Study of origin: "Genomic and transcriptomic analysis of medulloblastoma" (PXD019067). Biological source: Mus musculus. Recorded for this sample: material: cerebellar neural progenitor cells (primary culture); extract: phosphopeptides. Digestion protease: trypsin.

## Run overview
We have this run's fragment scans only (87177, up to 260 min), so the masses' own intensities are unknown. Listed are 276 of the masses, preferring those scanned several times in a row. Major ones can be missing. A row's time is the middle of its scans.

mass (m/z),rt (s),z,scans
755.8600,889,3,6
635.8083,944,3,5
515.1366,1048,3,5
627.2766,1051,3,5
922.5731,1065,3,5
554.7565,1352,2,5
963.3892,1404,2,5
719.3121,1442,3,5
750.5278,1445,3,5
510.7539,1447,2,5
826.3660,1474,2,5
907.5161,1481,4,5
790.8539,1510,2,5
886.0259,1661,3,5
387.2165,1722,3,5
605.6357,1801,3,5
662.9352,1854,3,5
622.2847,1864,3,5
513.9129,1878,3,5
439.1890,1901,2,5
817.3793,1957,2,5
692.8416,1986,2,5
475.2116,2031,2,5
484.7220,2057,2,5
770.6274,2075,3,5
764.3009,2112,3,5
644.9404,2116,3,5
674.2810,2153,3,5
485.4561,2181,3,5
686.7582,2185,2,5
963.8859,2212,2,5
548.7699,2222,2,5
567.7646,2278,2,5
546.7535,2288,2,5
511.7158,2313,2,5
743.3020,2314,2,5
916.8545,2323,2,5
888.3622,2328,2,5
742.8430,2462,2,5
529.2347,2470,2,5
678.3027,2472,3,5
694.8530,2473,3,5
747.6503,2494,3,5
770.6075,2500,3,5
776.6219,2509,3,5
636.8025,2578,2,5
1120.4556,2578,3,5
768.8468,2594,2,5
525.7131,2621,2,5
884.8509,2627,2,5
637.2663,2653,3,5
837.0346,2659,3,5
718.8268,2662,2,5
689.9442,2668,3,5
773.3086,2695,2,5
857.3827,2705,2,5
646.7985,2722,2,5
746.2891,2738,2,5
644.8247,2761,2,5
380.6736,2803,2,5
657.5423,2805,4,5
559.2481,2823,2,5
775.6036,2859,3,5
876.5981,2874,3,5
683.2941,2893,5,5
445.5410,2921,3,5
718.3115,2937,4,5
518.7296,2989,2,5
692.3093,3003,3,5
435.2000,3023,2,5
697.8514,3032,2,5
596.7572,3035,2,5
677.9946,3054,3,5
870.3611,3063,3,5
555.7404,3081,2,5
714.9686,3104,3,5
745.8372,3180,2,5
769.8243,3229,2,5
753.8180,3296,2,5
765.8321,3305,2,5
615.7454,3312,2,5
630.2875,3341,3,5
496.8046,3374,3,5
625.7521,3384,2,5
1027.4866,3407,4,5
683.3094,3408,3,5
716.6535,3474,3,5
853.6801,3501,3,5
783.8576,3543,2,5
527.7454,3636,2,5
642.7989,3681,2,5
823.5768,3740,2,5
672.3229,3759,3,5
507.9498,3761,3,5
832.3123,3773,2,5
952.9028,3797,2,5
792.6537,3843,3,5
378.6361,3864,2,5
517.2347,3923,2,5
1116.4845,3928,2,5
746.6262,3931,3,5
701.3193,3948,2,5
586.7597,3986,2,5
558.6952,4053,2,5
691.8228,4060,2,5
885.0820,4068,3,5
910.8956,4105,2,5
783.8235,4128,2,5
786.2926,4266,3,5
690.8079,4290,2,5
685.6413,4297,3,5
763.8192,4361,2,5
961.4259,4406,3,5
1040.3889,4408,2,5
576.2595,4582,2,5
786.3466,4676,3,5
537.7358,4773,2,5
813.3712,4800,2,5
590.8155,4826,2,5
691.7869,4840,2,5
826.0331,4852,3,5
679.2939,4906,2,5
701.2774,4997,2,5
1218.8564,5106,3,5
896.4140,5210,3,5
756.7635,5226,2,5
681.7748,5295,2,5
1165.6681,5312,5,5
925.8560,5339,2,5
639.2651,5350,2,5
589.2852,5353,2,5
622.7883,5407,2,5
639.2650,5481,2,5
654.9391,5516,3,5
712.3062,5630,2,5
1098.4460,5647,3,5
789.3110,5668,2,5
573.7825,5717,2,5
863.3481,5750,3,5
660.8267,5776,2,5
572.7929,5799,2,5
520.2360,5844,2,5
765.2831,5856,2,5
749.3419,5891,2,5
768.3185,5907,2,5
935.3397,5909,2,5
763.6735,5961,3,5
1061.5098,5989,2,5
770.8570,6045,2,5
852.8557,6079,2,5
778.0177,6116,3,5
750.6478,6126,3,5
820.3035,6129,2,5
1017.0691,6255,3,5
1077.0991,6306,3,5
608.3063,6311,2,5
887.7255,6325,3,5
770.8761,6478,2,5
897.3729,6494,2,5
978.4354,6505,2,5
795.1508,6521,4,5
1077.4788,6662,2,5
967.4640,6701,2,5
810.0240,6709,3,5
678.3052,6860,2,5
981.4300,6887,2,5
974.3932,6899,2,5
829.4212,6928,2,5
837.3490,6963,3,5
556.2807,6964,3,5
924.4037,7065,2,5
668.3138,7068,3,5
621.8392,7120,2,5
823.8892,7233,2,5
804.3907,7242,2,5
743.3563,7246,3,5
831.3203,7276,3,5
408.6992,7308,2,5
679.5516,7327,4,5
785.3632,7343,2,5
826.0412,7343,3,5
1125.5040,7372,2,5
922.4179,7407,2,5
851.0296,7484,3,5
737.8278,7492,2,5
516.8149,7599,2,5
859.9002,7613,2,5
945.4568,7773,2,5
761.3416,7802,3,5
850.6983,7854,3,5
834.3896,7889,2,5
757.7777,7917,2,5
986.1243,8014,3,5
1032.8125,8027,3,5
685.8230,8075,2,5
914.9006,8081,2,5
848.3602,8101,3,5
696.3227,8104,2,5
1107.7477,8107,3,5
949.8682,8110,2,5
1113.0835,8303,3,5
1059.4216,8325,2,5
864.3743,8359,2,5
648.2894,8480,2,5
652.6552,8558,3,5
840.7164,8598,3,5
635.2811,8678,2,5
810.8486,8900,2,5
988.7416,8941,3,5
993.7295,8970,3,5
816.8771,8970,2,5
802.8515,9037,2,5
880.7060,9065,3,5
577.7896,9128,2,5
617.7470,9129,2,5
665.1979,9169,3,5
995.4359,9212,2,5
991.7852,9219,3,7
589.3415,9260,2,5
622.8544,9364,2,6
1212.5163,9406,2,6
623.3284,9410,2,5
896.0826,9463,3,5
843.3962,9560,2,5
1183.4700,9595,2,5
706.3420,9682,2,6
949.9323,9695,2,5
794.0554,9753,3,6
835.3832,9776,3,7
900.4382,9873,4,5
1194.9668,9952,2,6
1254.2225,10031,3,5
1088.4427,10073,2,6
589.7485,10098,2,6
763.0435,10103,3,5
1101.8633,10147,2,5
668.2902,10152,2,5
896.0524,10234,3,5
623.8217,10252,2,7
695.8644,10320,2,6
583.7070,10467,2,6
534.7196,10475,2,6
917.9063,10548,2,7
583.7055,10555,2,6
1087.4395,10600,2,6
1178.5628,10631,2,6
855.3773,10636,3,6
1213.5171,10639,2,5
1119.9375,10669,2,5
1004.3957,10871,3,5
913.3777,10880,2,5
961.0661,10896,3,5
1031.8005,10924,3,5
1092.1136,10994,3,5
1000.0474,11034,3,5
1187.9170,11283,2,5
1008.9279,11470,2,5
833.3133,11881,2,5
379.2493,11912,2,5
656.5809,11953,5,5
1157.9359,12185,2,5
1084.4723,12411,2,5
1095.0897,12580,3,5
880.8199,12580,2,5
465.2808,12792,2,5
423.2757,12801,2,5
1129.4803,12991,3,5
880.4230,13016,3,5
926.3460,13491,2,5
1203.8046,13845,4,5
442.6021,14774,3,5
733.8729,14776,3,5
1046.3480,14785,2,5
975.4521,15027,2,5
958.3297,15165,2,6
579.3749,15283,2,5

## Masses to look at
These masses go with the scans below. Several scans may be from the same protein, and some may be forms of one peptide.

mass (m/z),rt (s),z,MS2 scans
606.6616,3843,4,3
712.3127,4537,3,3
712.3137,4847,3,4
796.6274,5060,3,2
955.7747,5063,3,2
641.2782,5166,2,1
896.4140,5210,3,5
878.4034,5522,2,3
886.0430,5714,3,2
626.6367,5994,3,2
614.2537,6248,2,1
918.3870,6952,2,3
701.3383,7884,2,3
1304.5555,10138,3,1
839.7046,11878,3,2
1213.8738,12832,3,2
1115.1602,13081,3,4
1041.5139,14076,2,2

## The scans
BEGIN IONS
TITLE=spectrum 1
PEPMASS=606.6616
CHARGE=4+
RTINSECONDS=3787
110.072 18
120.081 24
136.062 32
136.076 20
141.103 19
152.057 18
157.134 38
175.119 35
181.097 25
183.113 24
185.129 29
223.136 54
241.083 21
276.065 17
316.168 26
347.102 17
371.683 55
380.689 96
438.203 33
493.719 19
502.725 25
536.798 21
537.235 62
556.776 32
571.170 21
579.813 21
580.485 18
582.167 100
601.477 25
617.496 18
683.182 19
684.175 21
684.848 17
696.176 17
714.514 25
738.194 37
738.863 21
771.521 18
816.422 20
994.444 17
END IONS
Fragment assignments: none made
Match: not identified

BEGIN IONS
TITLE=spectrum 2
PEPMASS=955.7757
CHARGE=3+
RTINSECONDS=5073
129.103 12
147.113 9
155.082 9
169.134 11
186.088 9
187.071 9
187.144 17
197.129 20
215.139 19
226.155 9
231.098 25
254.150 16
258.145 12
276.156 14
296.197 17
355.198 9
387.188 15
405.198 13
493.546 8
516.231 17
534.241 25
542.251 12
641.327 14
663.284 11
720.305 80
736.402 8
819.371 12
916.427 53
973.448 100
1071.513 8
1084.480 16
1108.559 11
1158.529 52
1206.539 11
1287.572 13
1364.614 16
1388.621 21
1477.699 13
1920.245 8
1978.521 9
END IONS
Fragment assignments: 147.113 is y(1); 276.156 is y(2); 405.198 is y(3); 534.241 is y(4); 663.284 is y(5); 720.305 is y(6); 819.371 is y(7); 916.427 is y(8); 973.448 is y(9); 1158.529 is y(11); 1287.572 is y(12); 1388.621 is y(13); 1071.513 is y(20)++; 215.139 is b(2); 1206.539 is b(10); 1364.614 is b(12); 1477.699 is b(13); 129.103 is y(1)-H2O; 258.145 is y(2)-H2O; 387.188 is y(3)-H2O; 516.231 is y(4)-H2O; 1084.480 is y(10)-NH3; 542.251 is y(10)-H2O++; 197.129 is b(2)-H2O; 296.197 is b(3)-H2O; 1108.559 is b(10)-H3PO4; 187.144 is a(2); 155.082 is GP internal; 186.088 is GQ internal; 187.071 is EG internal; 226.155 is PK internal; 231.098 is ET internal; 254.150 is GPV internal; 641.327 is PKQETG internal
Match: LTVENS(ph)PKQETGITEGQGPVGEEEEK
Chance of being right: 0.98
From: Density-regulated protein (Denr, Q9CQJ6)

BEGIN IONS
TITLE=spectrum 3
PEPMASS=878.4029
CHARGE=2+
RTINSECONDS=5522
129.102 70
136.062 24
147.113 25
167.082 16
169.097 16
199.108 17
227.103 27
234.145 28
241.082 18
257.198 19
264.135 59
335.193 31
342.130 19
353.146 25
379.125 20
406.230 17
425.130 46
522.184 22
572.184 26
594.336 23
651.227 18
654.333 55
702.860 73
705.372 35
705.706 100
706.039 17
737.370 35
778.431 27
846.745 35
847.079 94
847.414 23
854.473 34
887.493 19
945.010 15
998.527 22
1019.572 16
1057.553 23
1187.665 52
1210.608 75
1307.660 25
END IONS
Fragment assignments: 854.473 is y(8); 998.527 is y(10); 1210.608 is y(12); 1307.660 is y(13); 654.333 is y(13)++; 702.860 is y(14)++; 737.370 is y(15)-H2O++; 167.082 is b(2)-H3PO4
Match: S(ph)PSPPPDGSPAATPEIR
Chance of being right: 0.70
Could also be: SPS(ph)PPPDGSPAATPEIR (0.15)
The fragments leave the site open.
From: Myc box-dependent-interacting protein 1 (Bin1, O08539)

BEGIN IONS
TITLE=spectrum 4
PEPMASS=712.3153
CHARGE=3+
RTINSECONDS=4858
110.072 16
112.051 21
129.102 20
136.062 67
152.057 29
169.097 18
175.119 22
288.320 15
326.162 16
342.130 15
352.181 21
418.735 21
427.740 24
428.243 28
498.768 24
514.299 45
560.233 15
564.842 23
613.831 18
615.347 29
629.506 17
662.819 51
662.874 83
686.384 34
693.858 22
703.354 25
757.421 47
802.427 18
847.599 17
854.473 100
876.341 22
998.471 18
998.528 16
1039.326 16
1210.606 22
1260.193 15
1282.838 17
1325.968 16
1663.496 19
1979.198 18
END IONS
Fragment assignments: 175.119 is y(1); 514.299 is y(4); 615.347 is y(5); 686.384 is y(6); 757.421 is y(7); 854.473 is y(8); 427.740 is y(8)++; 998.528 is y(10); 1210.606 is y(12); 418.735 is y(8)-H2O++; 693.858 is y(14)-H2O++
Match: GNKS(ph)PS(ph)PPPDGSPAATPEIR
Chance of being right: 0.90
From: Myc box-dependent-interacting protein 1 (Bin1, O08539)

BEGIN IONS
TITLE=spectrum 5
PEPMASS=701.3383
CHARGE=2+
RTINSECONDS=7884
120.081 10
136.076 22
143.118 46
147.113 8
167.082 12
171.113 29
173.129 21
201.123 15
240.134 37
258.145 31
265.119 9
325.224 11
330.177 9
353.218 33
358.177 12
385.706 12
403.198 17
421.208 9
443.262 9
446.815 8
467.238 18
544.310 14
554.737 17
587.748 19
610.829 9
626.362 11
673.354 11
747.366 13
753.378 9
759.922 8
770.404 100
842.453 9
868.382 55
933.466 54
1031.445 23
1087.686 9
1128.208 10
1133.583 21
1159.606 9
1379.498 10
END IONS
Fragment assignments: 147.113 is y(1); 868.382 is y(7); 1031.445 is y(8); 171.113 is b(2); 258.145 is b(3); 330.177 is y(3)-H3PO4; 443.262 is y(4)-H3PO4; 544.310 is y(5)-H3PO4; 673.354 is y(6)-H3PO4; 770.404 is y(7)-H3PO4; 385.706 is y(7)-H3PO4++; 933.466 is y(8)-H3PO4; 467.238 is y(8)-H3PO4++; 1133.583 is y(10)-H3PO4; 240.134 is b(3)-H2O; 353.218 is b(4)-H2O; 143.118 is a(2); 173.129 is IS-CO internal; 201.123 is IS internal; 136.076 is Y immonium
Match: GISIYPETLS(ph)NK
Chance of being right: 0.98
From: Synaptotagmin-11 (Syt11, Q9R0N3)

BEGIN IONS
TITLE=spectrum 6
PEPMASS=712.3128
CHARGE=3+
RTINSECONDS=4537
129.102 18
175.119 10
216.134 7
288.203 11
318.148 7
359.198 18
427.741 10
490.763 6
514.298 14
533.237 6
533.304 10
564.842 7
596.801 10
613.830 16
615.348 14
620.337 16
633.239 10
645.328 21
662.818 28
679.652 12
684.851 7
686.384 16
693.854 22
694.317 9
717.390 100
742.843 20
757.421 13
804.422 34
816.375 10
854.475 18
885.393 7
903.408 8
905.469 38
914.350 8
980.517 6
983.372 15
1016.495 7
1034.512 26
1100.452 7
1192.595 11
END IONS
The same precursor as scan 4, but 5 min earlier. A modification may sit on another residue here, which would move the fragments between the two sites. The peaks in common include that scan's y(1), y(4), y(5), y(6), y(7), y(8) and y(8)++.
Fragment assignments: 175.119 is y(1); 288.203 is y(2); 514.298 is y(4); 615.348 is y(5); 686.384 is y(6); 757.421 is y(7); 854.475 is y(8); 427.741 is y(8)++; 694.317 is y(13)++; 742.843 is y(14)++; 980.517 is y(10)-H3PO4; 490.763 is y(10)-H3PO4++; 1192.595 is y(12)-H3PO4; 596.801 is y(12)-H3PO4++; 645.328 is y(13)-H3PO4++; 693.854 is y(14)-H3PO4++; 633.239 is b(6)-H2O; 679.652 is precursor-H3PO4+++
Match: GNKS(ph)PSPPPDGS(ph)PAATPEIR
Chance of being right: 0.85
Could also be: GNKSPS(ph)PPPDGS(ph)PAATPEIR (0.15)
The fragments leave the site open.
From: Myc box-dependent-interacting protein 1 (Bin1, O08539)

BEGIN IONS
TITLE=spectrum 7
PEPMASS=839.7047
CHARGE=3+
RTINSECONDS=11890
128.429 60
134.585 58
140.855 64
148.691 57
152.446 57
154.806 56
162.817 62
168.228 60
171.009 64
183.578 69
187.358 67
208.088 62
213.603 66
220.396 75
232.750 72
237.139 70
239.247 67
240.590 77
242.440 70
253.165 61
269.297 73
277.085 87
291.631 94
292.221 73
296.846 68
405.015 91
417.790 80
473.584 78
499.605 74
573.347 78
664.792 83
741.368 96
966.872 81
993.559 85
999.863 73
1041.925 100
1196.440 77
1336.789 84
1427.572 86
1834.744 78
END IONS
Fragment assignments: none made
Match: unidentified

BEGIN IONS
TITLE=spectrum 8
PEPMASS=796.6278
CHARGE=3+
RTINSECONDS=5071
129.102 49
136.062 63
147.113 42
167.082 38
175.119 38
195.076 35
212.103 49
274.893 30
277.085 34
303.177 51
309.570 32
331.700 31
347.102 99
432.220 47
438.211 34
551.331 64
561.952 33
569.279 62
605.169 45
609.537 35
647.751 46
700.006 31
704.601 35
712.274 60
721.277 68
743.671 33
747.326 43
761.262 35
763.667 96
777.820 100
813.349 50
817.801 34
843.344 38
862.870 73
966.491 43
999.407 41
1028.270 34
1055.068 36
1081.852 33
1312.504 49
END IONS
Fragment assignments: 175.119 is y(1); 303.177 is y(3); 432.220 is y(4); 569.279 is y(5); 813.349 is y(7); 999.407 is y(9); 704.601 is y(18)+++; 277.085 is b(2); 1312.504 is y(12)-H3PO4; 721.277 is y(13)-H3PO4++; 761.262 is y(13)-H2O++; 777.820 is y(14)-H3PO4++; 817.801 is y(14)-H2O++; 862.870 is y(16)-H3PO4++; 605.169 is b(5)-H2O; 347.102 is C(cam)EG internal
Match: EM(ox)C(cam)EGLLEES(ph)DGEDEHEAGR
Chance of being right: 0.99
From: Ribosome biogenesis protein NOP53 (Nop53, Q8BK35)

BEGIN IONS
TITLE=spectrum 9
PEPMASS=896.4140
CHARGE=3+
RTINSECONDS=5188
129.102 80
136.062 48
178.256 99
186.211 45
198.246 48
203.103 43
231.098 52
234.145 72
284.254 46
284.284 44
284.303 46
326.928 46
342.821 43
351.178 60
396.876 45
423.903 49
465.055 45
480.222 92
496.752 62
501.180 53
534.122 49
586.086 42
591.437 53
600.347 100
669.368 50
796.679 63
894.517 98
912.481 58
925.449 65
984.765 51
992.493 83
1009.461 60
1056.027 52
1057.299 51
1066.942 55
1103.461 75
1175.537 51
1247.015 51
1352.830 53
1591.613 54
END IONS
Fragment assignments: 600.347 is y(5); 992.493 is y(8); 496.752 is y(8)++; 351.178 is b(3); 480.222 is b(4); 669.368 is y(6)-H3PO4; 894.517 is y(8)-H3PO4
Match: VNHEPEPASGAS(ph)PGATIPKS(ph)PSQLR
Chance of being right: 0.40
Could also be: VNHEPEPAS(ph)GASPGATIPKS(ph)PSQLR (0.10); VNHEPEPASGASPGAT(ph)IPKS(ph)PSQLR (0.10)
The fragments leave the site open.
From: Myc box-dependent-interacting protein 1 (Bin1, O08539), if the peptide is right

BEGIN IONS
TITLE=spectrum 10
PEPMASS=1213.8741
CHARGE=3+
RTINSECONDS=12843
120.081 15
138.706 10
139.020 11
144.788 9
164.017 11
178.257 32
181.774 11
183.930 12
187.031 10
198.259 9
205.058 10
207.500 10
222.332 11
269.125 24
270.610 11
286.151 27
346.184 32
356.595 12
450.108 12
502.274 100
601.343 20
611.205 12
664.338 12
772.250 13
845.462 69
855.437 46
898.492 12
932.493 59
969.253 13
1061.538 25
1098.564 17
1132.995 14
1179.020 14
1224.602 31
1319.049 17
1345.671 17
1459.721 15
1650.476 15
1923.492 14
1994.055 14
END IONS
Fragment assignments: 346.184 is y(3); 502.274 is y(5); 601.343 is y(6); 845.462 is y(8); 932.493 is y(9); 1061.538 is y(10); 1224.602 is y(11); 286.151 is b(2); 855.437 is b(7); 1345.671 is b(11); 1459.721 is b(12); 269.125 is b(2)-NH3; 664.338 is b(11)-H2O++; 120.081 is F immonium
Match: ERPPFIDLETFNAGS(ph)DAGSDSEYESPFVGVGNR
Chance of being right: 0.30
Could also be: ERPPFIDLETFNAGSDAGS(ph)DSEYESPFVGVGNR (0.30); ERPPFIDLETFNAGSDAGSDS(ph)EYESPFVGVGNR (0.30)
The fragments leave the site open.
From: Zinc transporter ZIP3 (Slc39a3, Q99K24)

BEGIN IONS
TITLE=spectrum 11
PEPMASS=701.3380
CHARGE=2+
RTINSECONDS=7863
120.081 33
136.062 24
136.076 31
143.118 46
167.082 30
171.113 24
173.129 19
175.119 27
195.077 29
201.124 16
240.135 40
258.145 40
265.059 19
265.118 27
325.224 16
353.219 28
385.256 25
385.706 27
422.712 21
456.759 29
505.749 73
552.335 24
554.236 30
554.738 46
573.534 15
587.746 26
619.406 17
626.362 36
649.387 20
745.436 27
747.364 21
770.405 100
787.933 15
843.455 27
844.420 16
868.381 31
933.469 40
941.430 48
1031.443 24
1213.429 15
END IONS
The same precursor as scan 5 and at about the same time. Recurring here: that scan's b(2), b(3), y(7) and y(8).
Fragment assignments: 868.381 is y(7); 1031.443 is y(8); 171.113 is b(2); 258.145 is b(3); 770.405 is y(7)-H3PO4; 385.706 is y(7)-H3PO4++; 933.469 is y(8)-H3PO4; 240.135 is b(3)-H2O; 353.219 is b(4)-H2O; 143.118 is a(2); 136.076 is Y immonium
Match: GISIYPETLS(ph)NK
Chance of being right: 0.80
Could also be: GISIYPET(ph)LSNK (0.10)
The fragments leave the site open.
From: Synaptotagmin-11 (Syt11, Q9R0N3)

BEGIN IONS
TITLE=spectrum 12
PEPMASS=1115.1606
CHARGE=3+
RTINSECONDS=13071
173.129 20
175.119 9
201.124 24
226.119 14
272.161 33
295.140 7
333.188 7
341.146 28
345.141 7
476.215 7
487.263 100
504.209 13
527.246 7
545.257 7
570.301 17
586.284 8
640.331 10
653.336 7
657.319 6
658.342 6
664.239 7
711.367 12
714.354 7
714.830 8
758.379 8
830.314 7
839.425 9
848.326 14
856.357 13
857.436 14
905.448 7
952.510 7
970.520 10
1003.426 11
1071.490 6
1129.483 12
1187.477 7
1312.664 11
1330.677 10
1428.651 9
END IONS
Fragment assignments: 175.119 is y(1); 333.188 is y(3); 487.263 is y(5); 856.357 is y(8); 1003.426 is y(9); 1428.651 is y(14); 714.830 is y(14)++; 1187.477 is y(21)++; 201.124 is b(2); 272.161 is b(3); 658.342 is b(7); 857.436 is b(9); 970.520 is b(10); 570.301 is y(6)-H3PO4; 758.379 is y(8)-H3PO4; 905.448 is y(9)-H3PO4; 1330.677 is y(14)-H3PO4; 640.331 is b(7)-H2O; 711.367 is b(8)-H2O; 839.425 is b(9)-H2O; 952.510 is b(10)-H2O; 173.129 is a(2); 226.119 is PQ internal; 341.146 is PQD internal; 345.141 is SDAA internal; 504.209 is PQDY internal; 664.239 is PQDYC(cam) internal
Match: TVAISDAAQLPQDYC(cam)TT(ph)PGGTLFSTT(ph)PGGTR
Chance of being right: 0.50
Could also be: TVAISDAAQLPQDY(ph)C(cam)TTPGGTLFSTT(ph)PGGTR (0.20); TVAISDAAQLPQDYC(cam)T(ph)TPGGTLFSTT(ph)PGGTR (0.15)
The fragments leave the site open.
From: Eukaryotic translation initiation factor 4E-binding protein 2 (Eif4ebp2, P70445)

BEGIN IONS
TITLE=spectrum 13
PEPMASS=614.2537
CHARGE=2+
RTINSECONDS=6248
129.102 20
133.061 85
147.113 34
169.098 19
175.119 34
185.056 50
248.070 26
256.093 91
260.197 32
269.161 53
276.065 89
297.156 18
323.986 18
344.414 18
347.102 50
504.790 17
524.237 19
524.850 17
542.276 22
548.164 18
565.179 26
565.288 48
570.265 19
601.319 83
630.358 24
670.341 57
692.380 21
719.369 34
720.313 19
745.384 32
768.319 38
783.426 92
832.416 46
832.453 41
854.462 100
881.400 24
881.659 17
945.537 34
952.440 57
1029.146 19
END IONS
Fragment assignments: 147.113 is y(1); 260.197 is y(2); 601.319 is y(5); 768.319 is y(6); 881.400 is y(7); 952.440 is y(8); 276.065 is b(2); 347.102 is b(3); 129.102 is y(1)-H2O; 670.341 is y(6)-H3PO4; 783.426 is y(7)-H3PO4; 854.462 is y(8)-H3PO4; 248.070 is a(2)
Match: DC(cam)ALS(ph)PDELK
Chance of being right: 0.99
From: Mitochondrial Rho GTPase 1 (Rhot1, Q8BG51)

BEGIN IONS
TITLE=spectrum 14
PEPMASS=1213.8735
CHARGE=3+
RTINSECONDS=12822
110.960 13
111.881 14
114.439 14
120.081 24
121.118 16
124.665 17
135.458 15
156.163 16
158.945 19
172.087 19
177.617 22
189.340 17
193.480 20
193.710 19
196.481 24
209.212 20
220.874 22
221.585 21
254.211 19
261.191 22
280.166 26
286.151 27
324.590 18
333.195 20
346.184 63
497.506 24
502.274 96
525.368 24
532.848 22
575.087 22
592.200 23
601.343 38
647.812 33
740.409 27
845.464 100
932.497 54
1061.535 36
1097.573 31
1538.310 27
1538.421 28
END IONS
Fragment assignments: 346.184 is y(3); 502.274 is y(5); 601.343 is y(6); 845.464 is y(8); 932.497 is y(9); 1061.535 is y(10); 286.151 is b(2); 740.409 is b(6); 1097.573 is b(9); 120.081 is F immonium
Match: ERPPFIDLETFNAGSDAGSDS(ph)EYESPFVGVGNR
Chance of being right: 0.30
Could also be: ERPPFIDLETFNAGS(ph)DAGSDSEYESPFVGVGNR (0.20); ERPPFIDLETFNAGSDAGS(ph)DSEYESPFVGVGNR (0.20); ERPPFIDLET(ph)FNAGSDAGSDSEYESPFVGVGNR (0.15)
The fragments leave the site open.
From: Zinc transporter ZIP3 (Slc39a3, Q99K24)

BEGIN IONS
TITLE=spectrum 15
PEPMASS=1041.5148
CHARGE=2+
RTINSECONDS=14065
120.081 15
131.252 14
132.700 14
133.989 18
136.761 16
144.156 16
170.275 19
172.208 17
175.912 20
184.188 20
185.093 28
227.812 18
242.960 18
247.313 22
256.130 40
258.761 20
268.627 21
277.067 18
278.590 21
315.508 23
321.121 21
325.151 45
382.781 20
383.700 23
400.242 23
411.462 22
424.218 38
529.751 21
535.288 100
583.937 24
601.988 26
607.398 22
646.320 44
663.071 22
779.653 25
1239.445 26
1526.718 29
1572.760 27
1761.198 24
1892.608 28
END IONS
Fragment assignments: 535.288 is y(5); 185.093 is b(2); 256.130 is b(3); 646.320 is y(6)-NH3; 325.151 is b(4)-H2O; 424.218 is b(5)-H2O; 120.081 is F immonium
Match: (ac)-AAASVTS(ph)PGSLELLQPGFSK
Chance of being right: 0.35
Could also be: (ac)-AAAS(ph)VTSPGSLELLQPGFSK (0.10); (ac)-AAASVTSPGS(ph)LELLQPGFSK (0.10); (ac)-AAASVT(ph)SPGSLELLQPGFSK (0.05)
The fragments leave the site open.
From: TNF receptor-associated factor 2 (Traf2, P39429), if the peptide is right

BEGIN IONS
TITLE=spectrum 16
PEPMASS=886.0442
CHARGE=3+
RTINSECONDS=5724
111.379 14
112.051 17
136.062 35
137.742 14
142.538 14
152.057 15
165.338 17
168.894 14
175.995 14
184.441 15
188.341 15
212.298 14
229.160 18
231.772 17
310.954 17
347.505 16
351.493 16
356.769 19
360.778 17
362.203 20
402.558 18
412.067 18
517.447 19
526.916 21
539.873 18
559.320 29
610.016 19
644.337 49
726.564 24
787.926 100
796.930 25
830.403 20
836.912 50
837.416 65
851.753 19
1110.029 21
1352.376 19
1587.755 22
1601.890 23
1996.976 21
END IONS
Fragment assignments: 362.203 is y(3); 644.337 is y(6); 830.403 is y(8)
Match: ILGGPAYDQQEDGAS(ph)DEGEGPQSQK
Chance of being right: 0.50
Could also be: ILGGPAY(ph)DQQEDGASDEGEGPQSQK (0.10)
The fragments leave the site open.
From: Sorting nexin-25 (Snx25, Q3ZT31), if the peptide is right

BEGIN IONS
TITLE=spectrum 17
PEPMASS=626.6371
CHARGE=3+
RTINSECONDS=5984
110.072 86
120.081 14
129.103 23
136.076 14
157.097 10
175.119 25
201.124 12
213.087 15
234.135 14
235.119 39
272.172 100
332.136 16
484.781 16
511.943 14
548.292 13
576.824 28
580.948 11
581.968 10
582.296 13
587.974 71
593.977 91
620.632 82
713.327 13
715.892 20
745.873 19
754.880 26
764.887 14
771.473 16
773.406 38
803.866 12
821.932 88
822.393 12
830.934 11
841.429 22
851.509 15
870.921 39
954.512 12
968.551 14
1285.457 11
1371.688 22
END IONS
Fragment assignments: 175.119 is y(1); 272.172 is y(2); 764.887 is y(13)++; 822.393 is y(14)++; 870.921 is y(15)++; 580.948 is y(15)+++; 235.119 is b(2); 713.327 is b(6); 803.866 is b(14)++; 841.429 is y(8)-H3PO4; 954.512 is y(9)-H3PO4; 715.892 is y(13)-H3PO4++; 773.406 is y(14)-H3PO4++; 821.932 is y(15)-H3PO4++; 332.136 is b(3)-H2O; 754.880 is b(14)-H3PO4++; 593.977 is precursor-H3PO4+++; 620.632 is precursor-H2O+++; 201.124 is IS internal; 213.087 is PD internal; 110.072 is H immonium; 136.076 is Y immonium
Match: HPDISYILGTEGRS(ph)PR
Chance of being right: 0.98
From: Nuclear pore complex protein Nup107 (Nup107, Q8BH74)

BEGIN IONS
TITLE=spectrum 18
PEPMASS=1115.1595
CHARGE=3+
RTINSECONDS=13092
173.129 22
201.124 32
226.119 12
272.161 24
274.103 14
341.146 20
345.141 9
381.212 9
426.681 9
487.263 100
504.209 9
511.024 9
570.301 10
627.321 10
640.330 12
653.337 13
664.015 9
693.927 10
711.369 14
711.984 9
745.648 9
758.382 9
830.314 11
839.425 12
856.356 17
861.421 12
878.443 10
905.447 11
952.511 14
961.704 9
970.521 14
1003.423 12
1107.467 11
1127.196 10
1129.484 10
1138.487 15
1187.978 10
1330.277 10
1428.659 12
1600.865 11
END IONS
Fragment assignments: 487.263 is y(5); 856.356 is y(8); 1003.423 is y(9); 1428.659 is y(14); 201.124 is b(2); 272.161 is b(3); 970.521 is b(10); 570.301 is y(6)-H3PO4; 758.382 is y(8)-H3PO4; 905.447 is y(9)-H3PO4; 1138.487 is y(21)-H3PO4++; 640.330 is b(7)-H2O; 711.369 is b(8)-H2O; 839.425 is b(9)-H2O; 952.511 is b(10)-H2O; 173.129 is a(2); 226.119 is PQ internal; 274.103 is SDA internal; 341.146 is PQD internal; 345.141 is SDAA internal; 504.209 is PQDY internal
Match: TVAISDAAQLPQDYC(cam)TT(ph)PGGTLFSTT(ph)PGGTR
Chance of being right: 0.55
Could also be: TVAISDAAQLPQDYC(cam)T(ph)TPGGTLFSTT(ph)PGGTR (0.15); TVAISDAAQLPQDY(ph)C(cam)TTPGGTLFSTT(ph)PGGTR (0.10)
The fragments leave the site open.
From: Eukaryotic translation initiation factor 4E-binding protein 2 (Eif4ebp2, P70445), if the peptide is right

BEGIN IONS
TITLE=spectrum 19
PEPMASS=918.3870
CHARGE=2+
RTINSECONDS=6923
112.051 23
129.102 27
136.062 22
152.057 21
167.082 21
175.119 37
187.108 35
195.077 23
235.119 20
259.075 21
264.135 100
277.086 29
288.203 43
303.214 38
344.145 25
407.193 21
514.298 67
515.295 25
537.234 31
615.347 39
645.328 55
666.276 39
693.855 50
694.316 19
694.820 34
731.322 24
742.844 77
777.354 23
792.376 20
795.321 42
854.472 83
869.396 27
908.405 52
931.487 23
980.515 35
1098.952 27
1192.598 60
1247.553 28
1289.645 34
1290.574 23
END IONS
Compared with scan 6, the neutral mass is about 299.16 Da lighter. Shared peaks include scan 6's y(1), y(2), y(4), y(5), y(8), y(13)++ and y(14)++.
Fragment assignments: 175.119 is y(1); 288.203 is y(2); 514.298 is y(4); 615.347 is y(5); 854.472 is y(8); 1290.574 is y(12); 694.316 is y(13)++; 742.844 is y(14)++; 980.515 is y(10)-H3PO4; 1192.598 is y(12)-H3PO4; 1289.645 is y(13)-H3PO4; 645.328 is y(13)-H3PO4++; 693.855 is y(14)-H3PO4++; 777.354 is y(15)-H2O++; 167.082 is b(2)-H3PO4; 869.396 is precursor-H3PO4++; 407.193 is PPPD internal
Match: S(ph)PSPPPDGS(ph)PAATPEIR
Chance of being right: 0.55
Could also be: SPS(ph)PPPDGS(ph)PAATPEIR (0.45)
The fragments leave the site open.
From: Myc box-dependent-interacting protein 1 (Bin1, O08539)

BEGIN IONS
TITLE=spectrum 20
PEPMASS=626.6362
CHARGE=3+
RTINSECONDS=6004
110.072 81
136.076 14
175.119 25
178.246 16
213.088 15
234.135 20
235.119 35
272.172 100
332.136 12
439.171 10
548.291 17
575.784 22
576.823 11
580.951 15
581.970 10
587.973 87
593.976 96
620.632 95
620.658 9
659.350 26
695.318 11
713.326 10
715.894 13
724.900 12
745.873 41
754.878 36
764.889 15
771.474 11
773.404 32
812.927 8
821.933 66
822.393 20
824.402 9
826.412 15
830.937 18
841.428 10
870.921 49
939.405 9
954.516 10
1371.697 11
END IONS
The same precursor as scan 17 and at about the same time. Recurring here: that scan's b(2), b(6), y(1), y(2), y(14)++, y(15)++ and y(15)+++.
Fragment assignments: 175.119 is y(1); 272.172 is y(2); 439.171 is y(3); 939.405 is y(8); 822.393 is y(14)++; 870.921 is y(15)++; 580.951 is y(15)+++; 235.119 is b(2); 713.326 is b(6); 826.412 is b(7); 841.428 is y(8)-H3PO4; 954.516 is y(9)-H3PO4; 659.350 is y(12)-H3PO4++; 715.894 is y(13)-H3PO4++; 773.404 is y(14)-H3PO4++; 821.933 is y(15)-H3PO4++; 332.136 is b(3)-H2O; 695.318 is b(6)-H2O; 754.878 is b(14)-H3PO4++; 593.976 is precursor-H3PO4+++; 620.632 is precursor-H2O+++; 213.088 is PD internal; 110.072 is H immonium; 136.076 is Y immonium
Match: HPDISYILGTEGRS(ph)PR
Chance of being right: 0.98
From: Nuclear pore complex protein Nup107 (Nup107, Q8BH74)

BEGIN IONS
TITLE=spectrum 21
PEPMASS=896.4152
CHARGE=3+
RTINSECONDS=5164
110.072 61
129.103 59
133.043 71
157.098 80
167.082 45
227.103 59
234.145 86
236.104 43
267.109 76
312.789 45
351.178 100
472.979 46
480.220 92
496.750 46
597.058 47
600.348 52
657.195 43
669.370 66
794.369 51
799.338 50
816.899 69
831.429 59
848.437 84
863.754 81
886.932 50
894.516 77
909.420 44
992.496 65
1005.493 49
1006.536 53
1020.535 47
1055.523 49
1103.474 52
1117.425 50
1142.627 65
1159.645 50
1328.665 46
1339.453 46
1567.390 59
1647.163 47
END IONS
Fragment assignments: 600.348 is y(5); 992.496 is y(8); 496.750 is y(8)++; 351.178 is b(3); 480.220 is b(4); 669.370 is y(6)-H3PO4; 894.516 is y(8)-H3PO4; 1055.523 is y(21)-H3PO4++; 863.754 is precursor-H3PO4+++; 110.072 is H immonium
Match: VNHEPEPASGAS(ph)PGATIPKS(ph)PSQLR
Chance of being right: 0.40
Could also be: VNHEPEPAS(ph)GASPGATIPKS(ph)PSQLR (0.10); VNHEPEPASGASPGAT(ph)IPKS(ph)PSQLR (0.10)
The fragments leave the site open.
From: Myc box-dependent-interacting protein 1 (Bin1, O08539), if the peptide is right

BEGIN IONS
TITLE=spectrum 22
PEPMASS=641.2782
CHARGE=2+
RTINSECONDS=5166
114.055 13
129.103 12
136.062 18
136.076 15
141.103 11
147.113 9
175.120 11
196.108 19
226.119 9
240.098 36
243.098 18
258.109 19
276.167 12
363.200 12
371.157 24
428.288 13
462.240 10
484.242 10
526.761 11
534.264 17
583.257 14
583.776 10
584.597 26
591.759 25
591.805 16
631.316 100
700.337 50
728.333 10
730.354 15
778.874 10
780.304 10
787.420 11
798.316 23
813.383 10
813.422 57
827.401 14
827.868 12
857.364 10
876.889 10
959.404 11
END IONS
Fragment assignments: 175.120 is y(1); 276.167 is y(2); 363.200 is y(3); 534.264 is y(5); 631.316 is y(6); 798.316 is y(7); 114.055 is b(1); 243.098 is b(2); 371.157 is b(3); 484.242 is b(4); 700.337 is y(7)-H3PO4; 780.304 is y(7)-H2O; 813.422 is y(8)-H3PO4; 240.098 is EQ-H2O internal; 258.109 is EQ internal
Match: (ac)-AEQLS(ph)PGNSTR
Chance of being right: 0.99
From: Ring finger protein 113A1 (Rnf113a1, Q8R3P8)

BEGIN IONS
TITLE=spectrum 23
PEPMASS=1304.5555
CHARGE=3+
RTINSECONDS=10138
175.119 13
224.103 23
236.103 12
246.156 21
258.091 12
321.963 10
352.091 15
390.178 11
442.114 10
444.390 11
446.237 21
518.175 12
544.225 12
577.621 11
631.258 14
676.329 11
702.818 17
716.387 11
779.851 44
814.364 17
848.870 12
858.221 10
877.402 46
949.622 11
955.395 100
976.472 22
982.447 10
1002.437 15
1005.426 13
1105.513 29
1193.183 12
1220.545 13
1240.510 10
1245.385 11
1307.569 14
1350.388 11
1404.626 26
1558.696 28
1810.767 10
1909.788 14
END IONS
Fragment assignments: 175.119 is y(1); 246.156 is y(2); 446.237 is y(4); 676.329 is y(6); 877.402 is y(8); 976.472 is y(9); 1105.513 is y(10); 1220.545 is y(11); 1307.569 is y(12); 1404.626 is y(13); 702.818 is y(13)++; 1558.696 is y(15); 779.851 is y(15)++; 1909.788 is y(18); 955.395 is y(18)++; 544.225 is b(5); 631.258 is b(6); 814.364 is y(16)-H3PO4++; 258.091 is PC(cam) internal; 352.091 is PSS(ph) internal
Match: DAEDLSPC(cam)LPSSSQEDTAVPSS(ph)PGPSDEVSNTEAEAR
Chance of being right: 0.85
From: Gamma-tubulin complex component 6 (Tubgcp6, G5E8P0)

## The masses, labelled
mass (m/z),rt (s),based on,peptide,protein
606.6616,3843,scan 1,unknown,-
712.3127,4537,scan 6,GNKS(ph)PSPPPDGS(ph)PAATPEIR (site uncertain),Bin1
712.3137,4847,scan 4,GNKS(ph)PS(ph)PPPDGSPAATPEIR,Bin1
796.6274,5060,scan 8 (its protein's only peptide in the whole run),EM(ox)C(cam)EGLLEES(ph)DGEDEHEAGR,Nop53 (rests on one peptide)
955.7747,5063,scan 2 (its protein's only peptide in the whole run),LTVENS(ph)PKQETGITEGQGPVGEEEEK,Denr (rests on one peptide)
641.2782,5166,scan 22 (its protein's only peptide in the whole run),(ac)-AEQLS(ph)PGNSTR,Rnf113a1 (rests on one peptide)
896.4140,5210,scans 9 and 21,VNHEPEPASGAS(ph)PGATIPKS(ph)PSQLR (only a guess),"Bin1, if the peptide is right"
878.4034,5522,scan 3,S(ph)PSPPPDGSPAATPEIR (site uncertain),Bin1
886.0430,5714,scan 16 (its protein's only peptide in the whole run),ILGGPAYDQQEDGAS(ph)DEGEGPQSQK (uncertain),"Snx25, if the peptide is right (rests on one peptide)"
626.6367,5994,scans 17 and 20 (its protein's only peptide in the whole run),HPDISYILGTEGRS(ph)PR,Nup107 (rests on one peptide)
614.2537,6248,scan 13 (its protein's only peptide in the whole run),DC(cam)ALS(ph)PDELK,Rhot1 (rests on one peptide)
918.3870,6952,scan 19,S(ph)PSPPPDGS(ph)PAATPEIR (site uncertain),Bin1
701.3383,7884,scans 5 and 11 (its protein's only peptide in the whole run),GISIYPETLS(ph)NK,Syt11 (rests on one peptide)
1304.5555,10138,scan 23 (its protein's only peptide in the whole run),DAEDLSPC(cam)LPSSSQEDTAVPSS(ph)PGPSDEVSNTEAEAR,Tubgcp6 (rests on one peptide)
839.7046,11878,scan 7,unknown,-
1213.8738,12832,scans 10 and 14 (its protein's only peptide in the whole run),ERPPFIDLETFNAGSDAGSDS(ph)EYESPFVGVGNR (site uncertain),Slc39a3 (rests on one peptide)
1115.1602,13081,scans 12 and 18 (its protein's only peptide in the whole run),TVAISDAAQLPQDYC(cam)TT(ph)PGGTLFSTT(ph)PGGTR (uncertain),"Eif4ebp2, if the peptide is right (rests on one peptide)"
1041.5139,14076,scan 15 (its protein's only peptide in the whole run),(ac)-AAASVTS(ph)PGSLELLQPGFSK (only a guess),"Traf2, if the peptide is right (rests on one peptide)"

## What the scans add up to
- Scans 3, 4, 6 and 19: 2 peptides of Myc box-dependent-interacting protein 1 (Bin1, O08539). These scans cover residues 293-312 of its 588 residues. Scans 9 and 21 may belong here too.